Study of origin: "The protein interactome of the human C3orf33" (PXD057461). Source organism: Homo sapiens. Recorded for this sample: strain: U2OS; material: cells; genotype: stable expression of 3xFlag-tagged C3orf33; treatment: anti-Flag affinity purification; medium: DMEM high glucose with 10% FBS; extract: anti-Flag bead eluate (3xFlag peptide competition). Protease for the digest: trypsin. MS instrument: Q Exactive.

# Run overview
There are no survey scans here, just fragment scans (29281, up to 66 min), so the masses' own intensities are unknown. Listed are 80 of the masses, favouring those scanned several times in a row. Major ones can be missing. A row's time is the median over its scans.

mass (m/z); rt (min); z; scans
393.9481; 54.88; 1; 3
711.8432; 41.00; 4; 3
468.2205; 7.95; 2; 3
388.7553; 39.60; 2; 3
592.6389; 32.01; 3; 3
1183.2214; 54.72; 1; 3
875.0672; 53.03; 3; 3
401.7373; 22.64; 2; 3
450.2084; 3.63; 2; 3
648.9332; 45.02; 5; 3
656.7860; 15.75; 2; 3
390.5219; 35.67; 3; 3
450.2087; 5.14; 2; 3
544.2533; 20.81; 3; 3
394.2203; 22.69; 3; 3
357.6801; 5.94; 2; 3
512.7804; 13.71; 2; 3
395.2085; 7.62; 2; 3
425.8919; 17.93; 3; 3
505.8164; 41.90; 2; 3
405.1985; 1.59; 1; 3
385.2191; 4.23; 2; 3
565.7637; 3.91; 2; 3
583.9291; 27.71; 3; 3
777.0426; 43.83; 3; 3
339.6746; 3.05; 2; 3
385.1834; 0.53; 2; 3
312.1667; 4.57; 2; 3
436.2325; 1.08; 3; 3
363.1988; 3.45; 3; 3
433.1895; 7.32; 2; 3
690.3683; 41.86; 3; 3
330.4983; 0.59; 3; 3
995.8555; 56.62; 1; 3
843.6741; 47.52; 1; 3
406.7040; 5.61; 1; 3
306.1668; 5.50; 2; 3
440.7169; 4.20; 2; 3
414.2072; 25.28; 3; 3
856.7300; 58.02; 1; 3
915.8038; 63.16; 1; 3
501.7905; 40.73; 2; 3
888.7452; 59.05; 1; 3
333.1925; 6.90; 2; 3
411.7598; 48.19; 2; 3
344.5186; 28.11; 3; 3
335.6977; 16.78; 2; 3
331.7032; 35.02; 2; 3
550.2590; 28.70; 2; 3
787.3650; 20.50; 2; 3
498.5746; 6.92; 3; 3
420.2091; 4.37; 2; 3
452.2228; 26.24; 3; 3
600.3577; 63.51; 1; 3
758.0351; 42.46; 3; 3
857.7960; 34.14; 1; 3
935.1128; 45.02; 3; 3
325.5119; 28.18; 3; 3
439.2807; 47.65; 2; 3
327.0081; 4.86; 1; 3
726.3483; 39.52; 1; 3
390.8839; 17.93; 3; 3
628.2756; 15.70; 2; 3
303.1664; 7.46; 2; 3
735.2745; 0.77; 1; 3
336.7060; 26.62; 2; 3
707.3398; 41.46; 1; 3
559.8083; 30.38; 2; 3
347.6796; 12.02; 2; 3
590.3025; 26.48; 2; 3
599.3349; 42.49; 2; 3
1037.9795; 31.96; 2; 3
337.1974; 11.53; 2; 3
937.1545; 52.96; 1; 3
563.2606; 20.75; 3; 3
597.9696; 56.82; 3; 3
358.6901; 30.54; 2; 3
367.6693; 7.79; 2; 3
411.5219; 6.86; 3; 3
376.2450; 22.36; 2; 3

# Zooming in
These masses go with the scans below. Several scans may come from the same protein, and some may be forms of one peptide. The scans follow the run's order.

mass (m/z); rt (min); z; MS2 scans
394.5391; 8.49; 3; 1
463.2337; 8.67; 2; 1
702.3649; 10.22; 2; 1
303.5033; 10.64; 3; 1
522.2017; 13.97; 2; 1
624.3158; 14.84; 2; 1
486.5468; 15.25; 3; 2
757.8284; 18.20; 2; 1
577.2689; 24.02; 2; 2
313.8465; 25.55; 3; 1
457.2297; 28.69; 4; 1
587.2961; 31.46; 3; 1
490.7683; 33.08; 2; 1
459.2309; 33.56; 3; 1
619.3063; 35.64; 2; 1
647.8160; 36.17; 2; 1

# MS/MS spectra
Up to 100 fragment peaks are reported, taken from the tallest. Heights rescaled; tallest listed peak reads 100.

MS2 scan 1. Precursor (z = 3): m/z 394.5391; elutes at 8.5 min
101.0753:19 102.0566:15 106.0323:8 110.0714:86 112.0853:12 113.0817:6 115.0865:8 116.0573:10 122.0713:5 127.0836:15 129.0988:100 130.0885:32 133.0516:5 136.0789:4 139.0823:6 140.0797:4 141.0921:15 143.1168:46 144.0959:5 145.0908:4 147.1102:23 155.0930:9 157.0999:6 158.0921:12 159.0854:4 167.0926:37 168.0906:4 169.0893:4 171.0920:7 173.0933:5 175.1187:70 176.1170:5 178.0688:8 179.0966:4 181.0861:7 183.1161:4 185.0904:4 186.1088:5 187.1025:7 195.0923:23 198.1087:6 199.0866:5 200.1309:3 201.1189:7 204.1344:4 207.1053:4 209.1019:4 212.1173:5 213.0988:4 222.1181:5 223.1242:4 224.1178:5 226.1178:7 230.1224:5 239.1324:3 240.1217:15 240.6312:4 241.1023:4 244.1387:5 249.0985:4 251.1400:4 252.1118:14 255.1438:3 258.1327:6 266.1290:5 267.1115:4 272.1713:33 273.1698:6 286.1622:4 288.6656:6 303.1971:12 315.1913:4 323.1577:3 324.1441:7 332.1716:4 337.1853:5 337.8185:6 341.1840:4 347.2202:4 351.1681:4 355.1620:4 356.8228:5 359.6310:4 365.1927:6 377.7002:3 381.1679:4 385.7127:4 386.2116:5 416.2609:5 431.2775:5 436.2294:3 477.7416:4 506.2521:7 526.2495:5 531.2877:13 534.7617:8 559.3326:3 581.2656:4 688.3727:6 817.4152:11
Possible identities: {"LGH(+57.02)EEQQKR": "possible", "(+57.02)-LGHEEQQKR": "unlikely"}
The peaks do not settle the modification site.
Protein: Reticulocalbin-2 (RCN2, Q14257), if the peptide is right
Fragment annotation (first sequence):
- 175.1187: y1+
- 559.3326: y4+
- 688.3727: y5+
- 817.4152: y6+
- 506.2521: y7++
- 534.7617: y8++
- 365.1927: b3+
- 158.0921: y1-NH3+
- 526.2495: y8-NH3++
- 143.1168: a2+
- 110.0714: immonium H
- 112.0853: immonium R-NH3

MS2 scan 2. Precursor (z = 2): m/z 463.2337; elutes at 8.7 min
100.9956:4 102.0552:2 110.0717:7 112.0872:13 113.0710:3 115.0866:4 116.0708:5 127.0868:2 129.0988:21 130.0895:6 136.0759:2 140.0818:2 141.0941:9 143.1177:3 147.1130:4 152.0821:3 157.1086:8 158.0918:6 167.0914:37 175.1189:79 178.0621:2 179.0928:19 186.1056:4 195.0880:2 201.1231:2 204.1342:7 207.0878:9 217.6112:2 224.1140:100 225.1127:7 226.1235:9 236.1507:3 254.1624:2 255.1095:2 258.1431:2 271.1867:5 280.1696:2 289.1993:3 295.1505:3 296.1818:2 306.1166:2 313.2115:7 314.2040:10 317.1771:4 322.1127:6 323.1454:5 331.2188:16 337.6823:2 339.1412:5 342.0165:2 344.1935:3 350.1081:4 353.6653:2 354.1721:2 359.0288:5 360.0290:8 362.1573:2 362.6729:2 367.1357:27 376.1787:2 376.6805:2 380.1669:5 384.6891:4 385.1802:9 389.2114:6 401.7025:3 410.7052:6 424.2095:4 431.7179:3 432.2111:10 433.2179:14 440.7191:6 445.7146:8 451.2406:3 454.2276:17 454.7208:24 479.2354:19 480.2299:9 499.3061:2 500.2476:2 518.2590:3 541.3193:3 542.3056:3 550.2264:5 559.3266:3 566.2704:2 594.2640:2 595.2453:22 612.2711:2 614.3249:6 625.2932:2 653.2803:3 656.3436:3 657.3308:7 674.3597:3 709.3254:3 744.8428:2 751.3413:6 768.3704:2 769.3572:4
Possible identities: {"H(+57.02)GDDLRR": "unlikely", "(+57.02)-HGDDLRR": "unlikely", "(+57.02)-HGDLDRR": "unlikely"}
Protein: Keratin, type II cytoskeletal 8 (KRT8, P05787) (or a close relative), if the peptide is right
Fragment annotation (first sequence):
- 175.1189: y1+
- 331.2188: y2+
- 559.3266: y4+
- 280.1696: y4++
- 674.3597: y5+
- 337.6823: y5++
- 367.1357: b3+
- 595.2453: b5+
- 751.3413: b6+
- 376.1787: b6++
- 157.1086: y1-H2O+
- 158.0918: y1-NH3+
- 313.2115: y2-H2O+
- 541.3193: y4-H2O+
- 542.3056: y4-NH3+
- 656.3436: y5-H2O+
- 657.3308: y5-NH3+
- 167.0914: a1+
- 224.1140: a2+
- 339.1412: a3+
- 454.2276: precursor-H2O++
- 454.7208: precursor-NH3++
- 500.2476: int(DDLR)
- 110.0717: immonium H
- 112.0872: immonium R-NH3

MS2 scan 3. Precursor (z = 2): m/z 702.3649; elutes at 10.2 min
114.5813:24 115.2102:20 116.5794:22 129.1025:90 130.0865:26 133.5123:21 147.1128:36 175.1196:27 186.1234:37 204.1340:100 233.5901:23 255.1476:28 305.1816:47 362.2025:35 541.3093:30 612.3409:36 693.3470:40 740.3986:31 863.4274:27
Possible identities: {"GRDVIAQSQSGTGK": "confident"}
Protein: Eukaryotic initiation factor 4A-III (EIF4A3, P38919)
Fragment annotation:
- 147.1128: y1+
- 204.1340: y2+
- 305.1816: y3+
- 362.2025: y4+
- 863.4274: y9+
- 541.3093: b5+
- 612.3409: b6+
- 740.3986: b7+
- 129.1025: y1-H2O+
- 130.0865: y1-NH3+
- 186.1234: y2-H2O+

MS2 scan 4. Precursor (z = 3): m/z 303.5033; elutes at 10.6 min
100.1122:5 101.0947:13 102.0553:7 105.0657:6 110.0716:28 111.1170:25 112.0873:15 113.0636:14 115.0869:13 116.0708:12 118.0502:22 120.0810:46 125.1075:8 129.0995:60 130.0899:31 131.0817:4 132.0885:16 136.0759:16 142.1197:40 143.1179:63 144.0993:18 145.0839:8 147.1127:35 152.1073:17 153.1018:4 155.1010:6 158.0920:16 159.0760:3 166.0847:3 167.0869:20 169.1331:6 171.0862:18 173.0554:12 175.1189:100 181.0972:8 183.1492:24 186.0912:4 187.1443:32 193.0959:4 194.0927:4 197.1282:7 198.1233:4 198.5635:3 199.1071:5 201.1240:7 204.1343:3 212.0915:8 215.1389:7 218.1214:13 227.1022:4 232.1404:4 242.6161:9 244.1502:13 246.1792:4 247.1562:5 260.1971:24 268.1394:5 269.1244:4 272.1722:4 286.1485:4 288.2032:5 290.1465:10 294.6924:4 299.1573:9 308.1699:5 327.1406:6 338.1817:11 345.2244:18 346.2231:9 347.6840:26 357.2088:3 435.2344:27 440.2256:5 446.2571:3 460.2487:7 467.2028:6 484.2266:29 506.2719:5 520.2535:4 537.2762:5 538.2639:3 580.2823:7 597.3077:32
Possible identities: {"LTPIH(+57.02)DR": "likely"}
Protein: Proteasome subunit beta type-6 (PSMB6, P28072), if the peptide is right
Fragment annotation:
- 175.1189: y1+
- 290.1465: y2+
- 484.2266: y3+
- 242.6161: y3++
- 597.3077: y4+
- 299.1573: y4++
- 347.6840: y5++
- 215.1389: b2+
- 158.0920: y1-NH3+
- 467.2028: y3-NH3+
- 580.2823: y4-NH3+
- 197.1282: b2-H2O+
- 187.1443: a2+
- 506.2719: int(TPIH(+57.02))
- 520.2535: int(PIH(+57.02)D)
- 110.0716: immonium H
- 112.0873: immonium R-NH3

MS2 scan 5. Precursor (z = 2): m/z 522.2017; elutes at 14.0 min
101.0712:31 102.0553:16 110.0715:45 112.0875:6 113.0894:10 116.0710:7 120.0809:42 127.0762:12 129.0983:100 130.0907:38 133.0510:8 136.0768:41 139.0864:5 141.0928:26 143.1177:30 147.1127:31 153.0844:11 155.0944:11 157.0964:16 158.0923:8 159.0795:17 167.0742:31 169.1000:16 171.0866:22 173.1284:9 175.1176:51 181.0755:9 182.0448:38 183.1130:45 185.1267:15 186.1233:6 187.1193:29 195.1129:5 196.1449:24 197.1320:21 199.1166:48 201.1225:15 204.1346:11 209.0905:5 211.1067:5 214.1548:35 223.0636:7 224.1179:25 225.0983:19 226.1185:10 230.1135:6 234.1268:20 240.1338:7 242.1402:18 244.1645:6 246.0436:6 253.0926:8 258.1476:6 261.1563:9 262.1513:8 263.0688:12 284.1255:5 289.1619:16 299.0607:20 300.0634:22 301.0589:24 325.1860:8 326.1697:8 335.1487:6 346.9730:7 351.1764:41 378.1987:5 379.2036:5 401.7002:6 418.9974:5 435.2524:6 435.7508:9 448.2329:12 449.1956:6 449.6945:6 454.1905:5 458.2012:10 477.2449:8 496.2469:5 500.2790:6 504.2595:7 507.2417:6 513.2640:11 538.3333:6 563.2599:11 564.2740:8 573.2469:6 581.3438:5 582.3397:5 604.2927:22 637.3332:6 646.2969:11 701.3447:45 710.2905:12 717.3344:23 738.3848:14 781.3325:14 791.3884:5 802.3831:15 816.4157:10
Possible identities: {"DM(+15.99)AM(+15.99)DLC(+57.02)R": "probable"}
Protein: Multifunctional procollagen lysine hydroxylase and glycosyltransferase LH3 (PLOD3, O60568)
Fragment annotation:
- 175.1176: y1+
- 335.1487: y2+
- 448.2329: y3+
- 563.2599: y4+
- 710.2905: y5+
- 781.3325: y6+
- 263.0688: b2+
- 158.0923: y1-NH3+
- 646.2969: y5-CH4SO+
- 717.3344: y6-CH4SO+
- 112.0875: immonium R-NH3

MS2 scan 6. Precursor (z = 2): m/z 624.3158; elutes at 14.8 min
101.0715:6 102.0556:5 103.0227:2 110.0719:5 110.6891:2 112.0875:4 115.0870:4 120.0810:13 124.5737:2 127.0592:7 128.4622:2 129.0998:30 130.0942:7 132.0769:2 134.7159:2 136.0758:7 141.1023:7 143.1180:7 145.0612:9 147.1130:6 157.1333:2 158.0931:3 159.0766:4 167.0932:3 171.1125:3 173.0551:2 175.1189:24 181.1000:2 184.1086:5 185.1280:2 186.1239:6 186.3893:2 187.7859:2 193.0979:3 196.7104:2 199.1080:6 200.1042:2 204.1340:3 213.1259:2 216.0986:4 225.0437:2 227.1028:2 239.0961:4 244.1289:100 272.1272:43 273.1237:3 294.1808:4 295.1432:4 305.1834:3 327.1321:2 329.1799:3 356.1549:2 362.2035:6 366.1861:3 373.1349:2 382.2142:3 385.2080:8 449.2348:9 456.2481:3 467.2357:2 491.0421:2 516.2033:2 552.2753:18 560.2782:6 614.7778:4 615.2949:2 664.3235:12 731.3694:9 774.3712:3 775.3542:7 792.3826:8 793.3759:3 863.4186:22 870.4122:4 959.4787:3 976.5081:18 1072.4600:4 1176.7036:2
Against scan 3, the neutral mass is about 156.10 Da lighter. Recurring here: that scan's y1+, y2+, y3+, y4+ and y9+. Shifted by that mass: scan 3's b5+ to 385.2080 (b3+ here), b6+ to 456.2481 (b4+ here).
Possible identities: {"(+57.02)-DVIAQSQSGTGK": "likely", "D(+57.02)VIAQSQSGTGK": "unlikely"}
The peaks do not settle the modification site.
Protein: Eukaryotic initiation factor 4A-III (EIF4A3, P38919)
Fragment annotation (first sequence):
- 147.1130: y1+
- 204.1340: y2+
- 305.1834: y3+
- 362.2035: y4+
- 449.2348: y5+
- 664.3235: y7+
- 792.3826: y8+
- 863.4186: y9+
- 976.5081: y10+
- 173.0551: b1+
- 272.1272: b2+
- 385.2080: b3+
- 456.2481: b4+
- 186.1239: y2-H2O+
- 774.3712: y8-H2O+
- 775.3542: y8-NH3+
- 959.4787: y10-NH3+
- 145.0612: a1+
- 244.1289: a2+
- 157.1333: int(IA-CO)
- 159.0766: int(GT)
- 185.1280: int(IA)
- 200.1042: int(AQ)
- 216.0986: int(QS)
- 101.0715: immonium Q

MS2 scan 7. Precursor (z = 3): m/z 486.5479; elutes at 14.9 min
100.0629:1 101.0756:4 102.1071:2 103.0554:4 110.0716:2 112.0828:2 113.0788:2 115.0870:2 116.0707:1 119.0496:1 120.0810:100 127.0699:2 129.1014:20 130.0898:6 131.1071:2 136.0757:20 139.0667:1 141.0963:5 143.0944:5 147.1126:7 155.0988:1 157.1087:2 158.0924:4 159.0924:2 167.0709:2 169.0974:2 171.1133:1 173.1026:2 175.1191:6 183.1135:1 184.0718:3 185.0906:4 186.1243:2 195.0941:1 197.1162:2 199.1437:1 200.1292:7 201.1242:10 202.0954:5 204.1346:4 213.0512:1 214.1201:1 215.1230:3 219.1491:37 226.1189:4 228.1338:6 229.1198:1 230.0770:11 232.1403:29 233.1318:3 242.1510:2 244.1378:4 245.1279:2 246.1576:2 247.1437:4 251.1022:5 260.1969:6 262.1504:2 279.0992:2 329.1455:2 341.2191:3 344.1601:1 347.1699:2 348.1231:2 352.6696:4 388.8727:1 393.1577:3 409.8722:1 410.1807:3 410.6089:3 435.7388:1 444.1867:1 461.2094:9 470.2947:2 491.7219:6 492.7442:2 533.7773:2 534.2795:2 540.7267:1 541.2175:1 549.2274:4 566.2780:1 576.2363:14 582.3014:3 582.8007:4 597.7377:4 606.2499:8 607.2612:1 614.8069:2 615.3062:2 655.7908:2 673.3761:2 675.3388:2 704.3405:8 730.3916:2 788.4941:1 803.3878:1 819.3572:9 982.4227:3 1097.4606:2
Possible identities: {"FVNDYDKDNDGR": "confident"}
Protein: Reticulocalbin-2 (RCN2, Q14257)
Fragment annotation:
- 175.1191: y1+
- 232.1403: y2+
- 347.1699: y3+
- 461.2094: y4+
- 576.2363: y5+
- 704.3405: y6+
- 352.6696: y6++
- 819.3572: y7+
- 410.1807: y7++
- 982.4227: y8+
- 1097.4606: y9+
- 549.2274: y9++
- 606.2499: y10++
- 655.7908: y11++
- 247.1437: b2+
- 157.1087: y1-H2O+
- 158.0924: y1-NH3+
- 444.1867: y4-NH3+
- 597.7377: y10-NH3++
- 344.1601: b3-NH3+
- 219.1491: a2+
- 186.1243: int(VN-CO)
- 214.1201: int(VN)
- 230.0770: int(ND)
- 251.1022: int(DY-CO)
- 279.0992: int(DY)
- 329.1455: int(VND)
- 120.0810: immonium F
- 136.0757: immonium Y

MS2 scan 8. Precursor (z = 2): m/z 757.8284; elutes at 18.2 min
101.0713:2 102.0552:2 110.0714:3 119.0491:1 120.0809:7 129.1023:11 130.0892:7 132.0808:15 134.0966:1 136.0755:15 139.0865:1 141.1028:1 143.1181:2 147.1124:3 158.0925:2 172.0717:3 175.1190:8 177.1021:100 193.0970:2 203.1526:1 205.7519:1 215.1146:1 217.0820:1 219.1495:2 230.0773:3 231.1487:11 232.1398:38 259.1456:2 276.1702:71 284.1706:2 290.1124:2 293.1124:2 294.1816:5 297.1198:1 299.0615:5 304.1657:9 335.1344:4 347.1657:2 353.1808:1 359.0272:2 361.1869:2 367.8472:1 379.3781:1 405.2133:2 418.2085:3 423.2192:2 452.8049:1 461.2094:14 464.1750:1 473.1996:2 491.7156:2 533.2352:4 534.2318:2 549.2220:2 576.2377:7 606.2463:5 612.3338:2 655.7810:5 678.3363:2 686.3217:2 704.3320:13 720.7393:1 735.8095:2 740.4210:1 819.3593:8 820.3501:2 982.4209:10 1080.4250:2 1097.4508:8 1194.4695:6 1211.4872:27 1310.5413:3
Compared with scan 7, the neutral mass is about 57.02 Da heavier. The peaks in common include scan 7's y5+, y6+, y7+, y8+, y9+, y9++, y10++ and y11++. Shifted by that mass: scan 7's b2+ to 304.1657.
Possible identities: {"(+57.02)-FVNDYDKDNDGR": "probable"}
Protein: Reticulocalbin-2 (RCN2, Q14257)
Fragment annotation:
- 175.1190: y1+
- 232.1398: y2+
- 347.1657: y3+
- 461.2094: y4+
- 576.2377: y5+
- 704.3320: y6+
- 819.3593: y7+
- 982.4209: y8+
- 491.7156: y8++
- 1097.4508: y9+
- 549.2220: y9++
- 1211.4872: y10+
- 606.2463: y10++
- 655.7810: y11++
- 304.1657: b2+
- 418.2085: b3+
- 533.2352: b4+
- 158.0925: y1-NH3+
- 215.1146: y2-NH3+
- 686.3217: y6-H2O+
- 1080.4250: y9-NH3+
- 1194.4695: y10-NH3+
- 177.1021: a1+
- 276.1702: a2+
- 230.0773: int(ND)
- 473.1996: int(DKDN)
- 120.0809: immonium F
- 136.0755: immonium Y

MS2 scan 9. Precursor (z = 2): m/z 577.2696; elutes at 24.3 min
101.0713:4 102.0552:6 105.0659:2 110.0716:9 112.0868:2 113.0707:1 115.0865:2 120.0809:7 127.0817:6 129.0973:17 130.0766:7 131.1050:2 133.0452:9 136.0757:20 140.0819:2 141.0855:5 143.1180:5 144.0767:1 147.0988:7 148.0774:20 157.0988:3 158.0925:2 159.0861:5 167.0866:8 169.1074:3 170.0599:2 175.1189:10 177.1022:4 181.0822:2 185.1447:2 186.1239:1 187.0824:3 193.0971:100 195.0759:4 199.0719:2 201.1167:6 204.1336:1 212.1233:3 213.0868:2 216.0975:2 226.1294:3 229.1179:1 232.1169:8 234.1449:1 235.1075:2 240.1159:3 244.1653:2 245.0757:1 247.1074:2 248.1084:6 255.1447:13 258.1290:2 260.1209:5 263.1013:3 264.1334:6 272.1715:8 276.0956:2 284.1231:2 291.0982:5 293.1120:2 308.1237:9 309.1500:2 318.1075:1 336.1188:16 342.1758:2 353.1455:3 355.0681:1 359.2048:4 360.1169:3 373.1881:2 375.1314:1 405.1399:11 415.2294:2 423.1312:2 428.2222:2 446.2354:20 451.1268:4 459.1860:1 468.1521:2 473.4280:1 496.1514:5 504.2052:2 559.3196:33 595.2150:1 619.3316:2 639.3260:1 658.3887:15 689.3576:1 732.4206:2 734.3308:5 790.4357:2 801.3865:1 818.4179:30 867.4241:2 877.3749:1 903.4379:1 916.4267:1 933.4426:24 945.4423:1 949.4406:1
Possible identities: {"(+57.02)-YDC(+57.02)VISSPR": "probable"}
Protein: Multifunctional procollagen lysine hydroxylase and glycosyltransferase LH3 (PLOD3, O60568)
Fragment annotation:
- 175.1189: y1+
- 272.1715: y2+
- 359.2048: y3+
- 446.2354: y4+
- 559.3196: y5+
- 658.3887: y6+
- 818.4179: y7+
- 933.4426: y8+
- 336.1188: b2+
- 496.1514: b3+
- 595.2150: b4+
- 158.0925: y1-NH3+
- 255.1447: y2-NH3+
- 342.1758: y3-NH3+
- 428.2222: y4-H2O+
- 801.3865: y7-NH3+
- 916.4267: y8-NH3+
- 318.1075: b2-H2O+
- 193.0971: a1+
- 308.1237: a2+
- 468.1521: a3+
- 373.1881: int(C(+57.02)VI)
- 375.1314: int(DC(+57.02)V)
- 112.0868: immonium R-NH3
- 136.0757: immonium Y

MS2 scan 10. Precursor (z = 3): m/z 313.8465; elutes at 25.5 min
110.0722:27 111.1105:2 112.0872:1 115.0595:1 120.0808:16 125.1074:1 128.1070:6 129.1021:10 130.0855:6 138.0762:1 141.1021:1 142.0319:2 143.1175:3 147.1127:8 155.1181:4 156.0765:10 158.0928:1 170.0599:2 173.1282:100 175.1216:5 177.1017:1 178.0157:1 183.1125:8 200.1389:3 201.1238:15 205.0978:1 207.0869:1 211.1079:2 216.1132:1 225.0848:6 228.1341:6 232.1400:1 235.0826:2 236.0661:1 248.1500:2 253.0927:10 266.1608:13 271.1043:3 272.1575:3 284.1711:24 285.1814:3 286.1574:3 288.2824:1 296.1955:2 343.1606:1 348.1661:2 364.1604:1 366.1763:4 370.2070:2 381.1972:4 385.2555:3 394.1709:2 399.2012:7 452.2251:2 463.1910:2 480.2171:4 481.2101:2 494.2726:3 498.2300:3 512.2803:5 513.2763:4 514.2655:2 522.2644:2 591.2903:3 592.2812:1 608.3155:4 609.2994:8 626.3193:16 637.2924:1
Possible identities: {"LSLNLDHK": "confident"}
Protein: Multifunctional procollagen lysine hydroxylase and glycosyltransferase LH3 (PLOD3, O60568)
Fragment annotation:
- 147.1127: y1+
- 284.1711: y2+
- 399.2012: y3+
- 512.2803: y4+
- 626.3193: y5+
- 370.2070: y6++
- 201.1238: b2+
- 129.1021: y1-H2O+
- 130.0855: y1-NH3+
- 266.1608: y2-H2O+
- 494.2726: y4-H2O+
- 608.3155: y5-H2O+
- 609.2994: y5-NH3+
- 183.1125: b2-H2O+
- 296.1955: b3-H2O+
- 173.1282: a2+
- 200.1389: int(LN-CO)
- 228.1341: int(LN)
- 253.0927: int(DH)
- 343.1606: int(NLD)
- 366.1763: int(LDH)
- 480.2171: int(NLDH)
- 110.0722: immonium H

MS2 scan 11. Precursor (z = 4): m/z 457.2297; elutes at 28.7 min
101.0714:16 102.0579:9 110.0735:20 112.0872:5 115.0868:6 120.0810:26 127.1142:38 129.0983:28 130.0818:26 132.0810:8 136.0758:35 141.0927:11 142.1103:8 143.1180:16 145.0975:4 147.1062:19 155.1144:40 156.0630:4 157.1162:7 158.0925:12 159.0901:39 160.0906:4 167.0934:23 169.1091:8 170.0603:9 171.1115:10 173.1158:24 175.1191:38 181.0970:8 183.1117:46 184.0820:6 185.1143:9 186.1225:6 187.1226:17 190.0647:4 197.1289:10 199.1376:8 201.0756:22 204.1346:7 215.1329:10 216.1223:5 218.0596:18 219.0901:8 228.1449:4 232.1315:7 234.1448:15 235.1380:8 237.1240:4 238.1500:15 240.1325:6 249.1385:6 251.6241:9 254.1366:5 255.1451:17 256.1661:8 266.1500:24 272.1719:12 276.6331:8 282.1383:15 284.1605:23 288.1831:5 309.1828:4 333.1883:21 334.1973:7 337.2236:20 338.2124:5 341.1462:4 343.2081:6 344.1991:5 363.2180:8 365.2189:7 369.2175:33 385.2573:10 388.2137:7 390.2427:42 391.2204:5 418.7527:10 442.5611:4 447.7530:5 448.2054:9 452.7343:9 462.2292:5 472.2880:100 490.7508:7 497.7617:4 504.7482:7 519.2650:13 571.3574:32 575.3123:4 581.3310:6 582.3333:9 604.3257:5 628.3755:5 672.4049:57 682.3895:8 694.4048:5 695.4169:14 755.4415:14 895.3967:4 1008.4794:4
Possible identities: {"LTH(+57.02)YHEGLPTTWGTR": "unlikely", "LTHYH(+57.02)EGLPTTWGTR": "unlikely", "(+57.02)-LTHYHEGLPTTWGTR": "unlikely"}
The peaks do not settle the modification site.
Protein: Multifunctional procollagen lysine hydroxylase and glycosyltransferase LH3 (PLOD3, O60568), if the peptide is right
Fragment annotation (first sequence):
- 175.1191: y1+
- 333.1883: y3+
- 519.2650: y4+
- 895.3967: b7+
- 448.2054: b7++
- 1008.4794: b8+
- 504.7482: b8++
- 158.0925: y1-NH3+
- 251.6241: y4-NH3++
- 197.1289: b2-H2O+
- 452.7343: precursor-H2O++++
- 110.0735: immonium H
- 112.0872: immonium R-NH3
- 136.0758: immonium Y
- 159.0901: immonium W

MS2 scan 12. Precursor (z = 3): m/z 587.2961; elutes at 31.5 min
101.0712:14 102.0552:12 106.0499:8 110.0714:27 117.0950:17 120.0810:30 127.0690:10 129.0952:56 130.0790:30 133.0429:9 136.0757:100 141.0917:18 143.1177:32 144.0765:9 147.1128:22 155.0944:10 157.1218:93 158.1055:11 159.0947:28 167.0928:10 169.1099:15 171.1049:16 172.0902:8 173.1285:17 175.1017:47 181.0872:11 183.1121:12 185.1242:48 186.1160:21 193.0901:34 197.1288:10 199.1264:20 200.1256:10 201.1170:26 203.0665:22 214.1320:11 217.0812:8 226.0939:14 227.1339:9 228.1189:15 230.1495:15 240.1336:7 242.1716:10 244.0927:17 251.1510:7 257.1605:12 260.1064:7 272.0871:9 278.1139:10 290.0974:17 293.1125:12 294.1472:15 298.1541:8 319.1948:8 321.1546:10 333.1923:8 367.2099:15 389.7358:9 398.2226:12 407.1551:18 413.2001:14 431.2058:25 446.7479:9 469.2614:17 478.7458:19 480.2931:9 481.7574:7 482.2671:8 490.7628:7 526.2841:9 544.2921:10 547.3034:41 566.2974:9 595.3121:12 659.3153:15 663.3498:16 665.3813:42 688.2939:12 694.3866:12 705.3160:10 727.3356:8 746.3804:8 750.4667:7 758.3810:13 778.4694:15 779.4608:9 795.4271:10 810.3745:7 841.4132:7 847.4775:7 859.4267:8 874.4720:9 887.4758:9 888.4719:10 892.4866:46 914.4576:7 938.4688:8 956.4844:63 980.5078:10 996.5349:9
Possible identities: {"LAGGYENVPTVDIHM(+15.99)K": "confident"}
Protein: Multifunctional procollagen lysine hydroxylase and glycosyltransferase LH3 (PLOD3, O60568)
Fragment annotation:
- 147.1128: y1+
- 294.1472: y2+
- 431.2058: y3+
- 544.2921: y4+
- 659.3153: y5+
- 758.3810: y6+
- 859.4267: y7+
- 956.4844: y8+
- 478.7458: y8++
- 705.3160: b7+
- 230.1495: y2-CH4SO+
- 367.2099: y3-CH4SO+
- 480.2931: y4-CH4SO+
- 321.1546: y5-H2O++
- 694.3866: y6-CH4SO+
- 841.4132: y7-H2O+
- 892.4866: y8-CH4SO+
- 938.4688: y8-H2O+
- 446.7479: y8-CH4SO++
- 688.2939: b7-NH3+
- 278.1139: int(GGY)
- 407.1551: int(YEN)
- 413.2001: int(PTVD)
- 526.2841: int(PTVDI)
- 102.0552: immonium E
- 110.0714: immonium H
- 136.0757: immonium Y

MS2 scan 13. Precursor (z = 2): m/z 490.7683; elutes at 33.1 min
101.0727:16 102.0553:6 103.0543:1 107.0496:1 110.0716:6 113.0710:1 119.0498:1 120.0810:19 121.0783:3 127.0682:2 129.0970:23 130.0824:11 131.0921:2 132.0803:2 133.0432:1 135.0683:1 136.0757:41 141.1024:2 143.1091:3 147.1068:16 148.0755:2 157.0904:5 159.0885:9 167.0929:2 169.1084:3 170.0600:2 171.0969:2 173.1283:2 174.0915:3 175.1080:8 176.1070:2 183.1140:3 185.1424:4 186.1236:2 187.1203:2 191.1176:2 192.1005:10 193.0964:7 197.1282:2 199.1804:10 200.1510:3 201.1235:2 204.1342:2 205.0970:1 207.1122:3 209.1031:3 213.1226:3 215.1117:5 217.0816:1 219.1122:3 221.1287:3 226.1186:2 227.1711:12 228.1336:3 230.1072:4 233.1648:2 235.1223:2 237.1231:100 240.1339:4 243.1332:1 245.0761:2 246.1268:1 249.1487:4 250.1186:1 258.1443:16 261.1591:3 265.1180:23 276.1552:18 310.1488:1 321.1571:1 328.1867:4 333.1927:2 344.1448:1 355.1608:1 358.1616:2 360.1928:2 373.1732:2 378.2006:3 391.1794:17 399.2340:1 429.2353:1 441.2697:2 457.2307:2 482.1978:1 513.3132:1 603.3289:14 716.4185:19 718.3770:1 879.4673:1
Possible identities: {"TYLLVDEK": "probable"}
Protein: Exportin-4 (XPO4, Q9C0E2)
Fragment annotation:
- 276.1552: y2+
- 391.1794: y3+
- 603.3289: y5+
- 716.4185: y6+
- 879.4673: y7+
- 265.1180: b2+
- 378.2006: b3+
- 258.1443: y2-H2O+
- 373.1732: y3-H2O+
- 360.1928: b3-H2O+
- 237.1231: a2+
- 217.0816: int(DE-CO)
- 245.0761: int(DE)
- 328.1867: int(LVD)
- 344.1448: int(VDE)
- 441.2697: int(LLVD)
- 457.2307: int(LVDE)
- 102.0553: immonium E
- 136.0757: immonium Y

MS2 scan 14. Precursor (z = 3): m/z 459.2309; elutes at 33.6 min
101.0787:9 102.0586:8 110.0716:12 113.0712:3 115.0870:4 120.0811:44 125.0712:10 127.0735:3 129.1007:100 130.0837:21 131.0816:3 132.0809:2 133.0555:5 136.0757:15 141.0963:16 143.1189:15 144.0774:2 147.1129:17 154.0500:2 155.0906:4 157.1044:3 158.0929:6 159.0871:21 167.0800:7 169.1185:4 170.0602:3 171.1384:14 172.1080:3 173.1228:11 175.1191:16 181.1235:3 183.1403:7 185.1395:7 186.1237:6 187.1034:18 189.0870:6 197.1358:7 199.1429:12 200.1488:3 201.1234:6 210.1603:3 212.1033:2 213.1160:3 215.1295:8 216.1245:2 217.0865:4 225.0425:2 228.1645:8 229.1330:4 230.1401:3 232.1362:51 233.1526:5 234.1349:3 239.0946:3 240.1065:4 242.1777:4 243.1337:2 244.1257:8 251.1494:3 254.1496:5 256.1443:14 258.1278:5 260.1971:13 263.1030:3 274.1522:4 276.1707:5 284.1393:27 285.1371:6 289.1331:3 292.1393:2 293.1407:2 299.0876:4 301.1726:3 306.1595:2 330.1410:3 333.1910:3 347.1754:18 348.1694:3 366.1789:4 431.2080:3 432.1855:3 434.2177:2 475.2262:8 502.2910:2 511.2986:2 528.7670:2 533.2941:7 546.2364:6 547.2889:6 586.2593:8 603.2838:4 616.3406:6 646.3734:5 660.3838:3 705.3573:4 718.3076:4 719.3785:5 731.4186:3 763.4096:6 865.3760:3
Possible identities: {"KVPWFDQQN(+0.98)GR": "confident"}
Protein: Histone H1.10 (H1-10, Q92522)
Fragment annotation:
- 175.1191: y1+
- 232.1362: y2+
- 475.2262: y4+
- 603.2838: y5+
- 718.3076: y6+
- 865.3760: y7+
- 511.2986: b4+
- 158.0929: y1-NH3+
- 330.1410: y3-NH3+
- 586.2593: y5-NH3+
- 210.1603: b2-H2O+
- 120.0811: immonium F

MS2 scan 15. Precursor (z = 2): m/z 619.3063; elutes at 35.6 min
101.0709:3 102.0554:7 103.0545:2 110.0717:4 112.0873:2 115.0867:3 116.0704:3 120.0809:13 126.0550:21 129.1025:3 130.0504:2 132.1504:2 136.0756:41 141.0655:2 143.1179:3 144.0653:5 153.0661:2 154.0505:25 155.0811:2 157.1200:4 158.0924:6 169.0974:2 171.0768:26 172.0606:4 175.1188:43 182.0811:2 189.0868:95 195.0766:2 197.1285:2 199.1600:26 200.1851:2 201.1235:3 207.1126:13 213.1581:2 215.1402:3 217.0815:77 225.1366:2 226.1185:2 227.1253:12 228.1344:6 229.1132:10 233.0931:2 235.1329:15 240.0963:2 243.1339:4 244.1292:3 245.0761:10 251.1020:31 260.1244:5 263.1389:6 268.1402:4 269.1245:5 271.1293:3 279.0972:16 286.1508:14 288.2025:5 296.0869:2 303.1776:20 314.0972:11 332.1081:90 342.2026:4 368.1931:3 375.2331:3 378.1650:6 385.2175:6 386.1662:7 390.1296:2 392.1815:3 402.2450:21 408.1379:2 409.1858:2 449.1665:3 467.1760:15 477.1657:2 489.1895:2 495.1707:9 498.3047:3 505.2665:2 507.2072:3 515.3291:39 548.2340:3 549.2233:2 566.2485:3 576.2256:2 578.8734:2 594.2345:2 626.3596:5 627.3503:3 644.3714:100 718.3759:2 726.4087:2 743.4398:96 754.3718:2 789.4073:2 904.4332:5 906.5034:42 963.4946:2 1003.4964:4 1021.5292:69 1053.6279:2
Possible identities: {"SEDYVELVQR": "confident"}
Protein: Multifunctional procollagen lysine hydroxylase and glycosyltransferase LH3 (PLOD3, O60568)
Fragment annotation:
- 175.1188: y1+
- 303.1776: y2+
- 402.2450: y3+
- 515.3291: y4+
- 644.3714: y5+
- 743.4398: y6+
- 906.5034: y7+
- 1021.5292: y8+
- 217.0815: b2+
- 332.1081: b3+
- 495.1707: b4+
- 594.2345: b5+
- 158.0924: y1-NH3+
- 286.1508: y2-NH3+
- 385.2175: y3-NH3+
- 498.3047: y4-NH3+
- 626.3596: y5-H2O+
- 627.3503: y5-NH3+
- 726.4087: y6-NH3+
- 314.0972: b3-H2O+
- 477.1657: b4-H2O+
- 576.2256: b5-H2O+
- 189.0868: a2+
- 467.1760: a4+
- 566.2485: a5+
- 213.1581: int(LV)
- 215.1402: int(EL-CO)
- 228.1344: int(VQ)
- 243.1339: int(EL)
- 245.0761: int(ED)
- 251.1020: int(DY-CO)
- 263.1389: int(YV)
- 279.0972: int(DY)
- 342.2026: int(VEL)
- 378.1650: int(DYV)
- 390.1296: int(EDY-H2O)
- 392.1815: int(YVE)
- 408.1379: int(EDY)
- 505.2665: int(YVEL)
- 507.2072: int(EDYV)
- 101.0709: immonium Q
- 102.0554: immonium E
- 112.0873: immonium R-NH3
- 136.0756: immonium Y

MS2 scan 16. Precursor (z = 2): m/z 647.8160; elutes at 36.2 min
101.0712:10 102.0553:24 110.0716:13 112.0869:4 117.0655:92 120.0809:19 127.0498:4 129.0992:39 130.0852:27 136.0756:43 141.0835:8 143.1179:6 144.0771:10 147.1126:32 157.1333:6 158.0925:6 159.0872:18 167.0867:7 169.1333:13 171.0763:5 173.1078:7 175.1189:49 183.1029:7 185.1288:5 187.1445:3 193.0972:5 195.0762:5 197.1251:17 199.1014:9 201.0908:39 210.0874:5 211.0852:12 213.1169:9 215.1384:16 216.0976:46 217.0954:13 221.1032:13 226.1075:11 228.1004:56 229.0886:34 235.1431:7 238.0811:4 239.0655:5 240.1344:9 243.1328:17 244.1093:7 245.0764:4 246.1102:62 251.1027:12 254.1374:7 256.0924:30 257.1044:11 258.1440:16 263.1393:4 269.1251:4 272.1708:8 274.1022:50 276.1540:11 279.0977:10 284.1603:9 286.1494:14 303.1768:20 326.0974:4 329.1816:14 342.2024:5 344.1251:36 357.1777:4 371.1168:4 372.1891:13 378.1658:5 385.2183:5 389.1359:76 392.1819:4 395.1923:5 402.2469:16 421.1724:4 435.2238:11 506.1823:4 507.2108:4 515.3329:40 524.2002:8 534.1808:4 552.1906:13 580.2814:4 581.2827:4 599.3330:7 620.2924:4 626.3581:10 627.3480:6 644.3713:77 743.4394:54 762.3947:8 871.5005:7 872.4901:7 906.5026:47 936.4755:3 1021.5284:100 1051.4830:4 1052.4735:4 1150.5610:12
Compared with scan 15, this peptide measures about 57.02 Da heavier. Recurring here: scan 15's y1+, y2+, y3+, y4+, y5+, y6+, y7+ and y8+. Shifted by that mass: that scan's b2+ to 274.1022, b4+ to 552.1906.
Possible identities: {"(+57.02)-SEDYVELVQR": "likely", "SE(+57.02)DYVELVQR": "unlikely"}
The peaks do not settle the modification site.
Protein: Multifunctional procollagen lysine hydroxylase and glycosyltransferase LH3 (PLOD3, O60568)
Fragment annotation (first sequence):
- 175.1189: y1+
- 303.1768: y2+
- 402.2469: y3+
- 515.3329: y4+
- 644.3713: y5+
- 743.4394: y6+
- 906.5026: y7+
- 1021.5284: y8+
- 1150.5610: y9+
- 274.1022: b2+
- 552.1906: b4+
- 158.0925: y1-NH3+
- 286.1494: y2-NH3+
- 385.2183: y3-NH3+
- 626.3581: y5-H2O+
- 627.3480: y5-NH3+
- 256.0924: b2-H2O+
- 371.1168: b3-H2O+
- 534.1808: b4-H2O+
- 117.0655: a1+
- 246.1102: a2+
- 524.2002: a4+
- 215.1384: int(EL-CO)
- 235.1431: int(YV-CO)
- 243.1328: int(EL)
- 245.0764: int(ED)
- 251.1027: int(DY-CO)
- 263.1393: int(YV)
- 279.0977: int(DY)
- 342.2024: int(VEL)
- 378.1658: int(DYV)
- 392.1819: int(YVE)
- 507.2108: int(EDYV)
- 101.0712: immonium Q
- 102.0553: immonium E
- 112.0869: immonium R-NH3
- 136.0756: immonium Y

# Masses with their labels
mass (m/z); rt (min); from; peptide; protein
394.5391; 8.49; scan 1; LGH(+57.02)EEQQKR (uncertain); RCN2, if the peptide is right
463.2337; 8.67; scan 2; H(+57.02)GDDLRR (only a guess); KRT8 (or a close relative), if the peptide is right
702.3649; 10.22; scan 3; GRDVIAQSQSGTGK; EIF4A3
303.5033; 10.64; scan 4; LTPIH(+57.02)DR (uncertain); PSMB6, if the peptide is right
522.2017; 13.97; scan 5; DM(+15.99)AM(+15.99)DLC(+57.02)R; PLOD3
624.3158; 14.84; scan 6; (+57.02)-DVIAQSQSGTGK (site uncertain); EIF4A3
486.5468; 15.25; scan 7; FVNDYDKDNDGR; RCN2
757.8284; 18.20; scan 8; (+57.02)-FVNDYDKDNDGR; RCN2
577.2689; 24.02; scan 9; (+57.02)-YDC(+57.02)VISSPR; PLOD3
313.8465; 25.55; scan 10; LSLNLDHK; PLOD3
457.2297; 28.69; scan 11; LTH(+57.02)YHEGLPTTWGTR (only a guess); PLOD3, if the peptide is right
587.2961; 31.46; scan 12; LAGGYENVPTVDIHM(+15.99)K; PLOD3
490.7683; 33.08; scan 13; TYLLVDEK; XPO4
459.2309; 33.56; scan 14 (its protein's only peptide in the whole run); KVPWFDQQN(+0.98)GR; H1-10 (rests on one peptide)
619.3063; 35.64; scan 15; SEDYVELVQR; PLOD3
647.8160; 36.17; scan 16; (+57.02)-SEDYVELVQR (site uncertain); PLOD3

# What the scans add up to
- Scans 3 and 6: 2 peptides of Eukaryotic initiation factor 4A-III (EIF4A3, P38919). These scans cover residues 75-88 of its 411 residues.
- Scans 5, 9, 10, 12, 15 and 16: 5 peptides of Multifunctional procollagen lysine hydroxylase and glycosyltransferase LH3 (PLOD3, O60568). These scans cover residues 208-215, 373-380, 441-450, 600-615 and 696-704 of its 738 residues. Scan 11 may belong here too.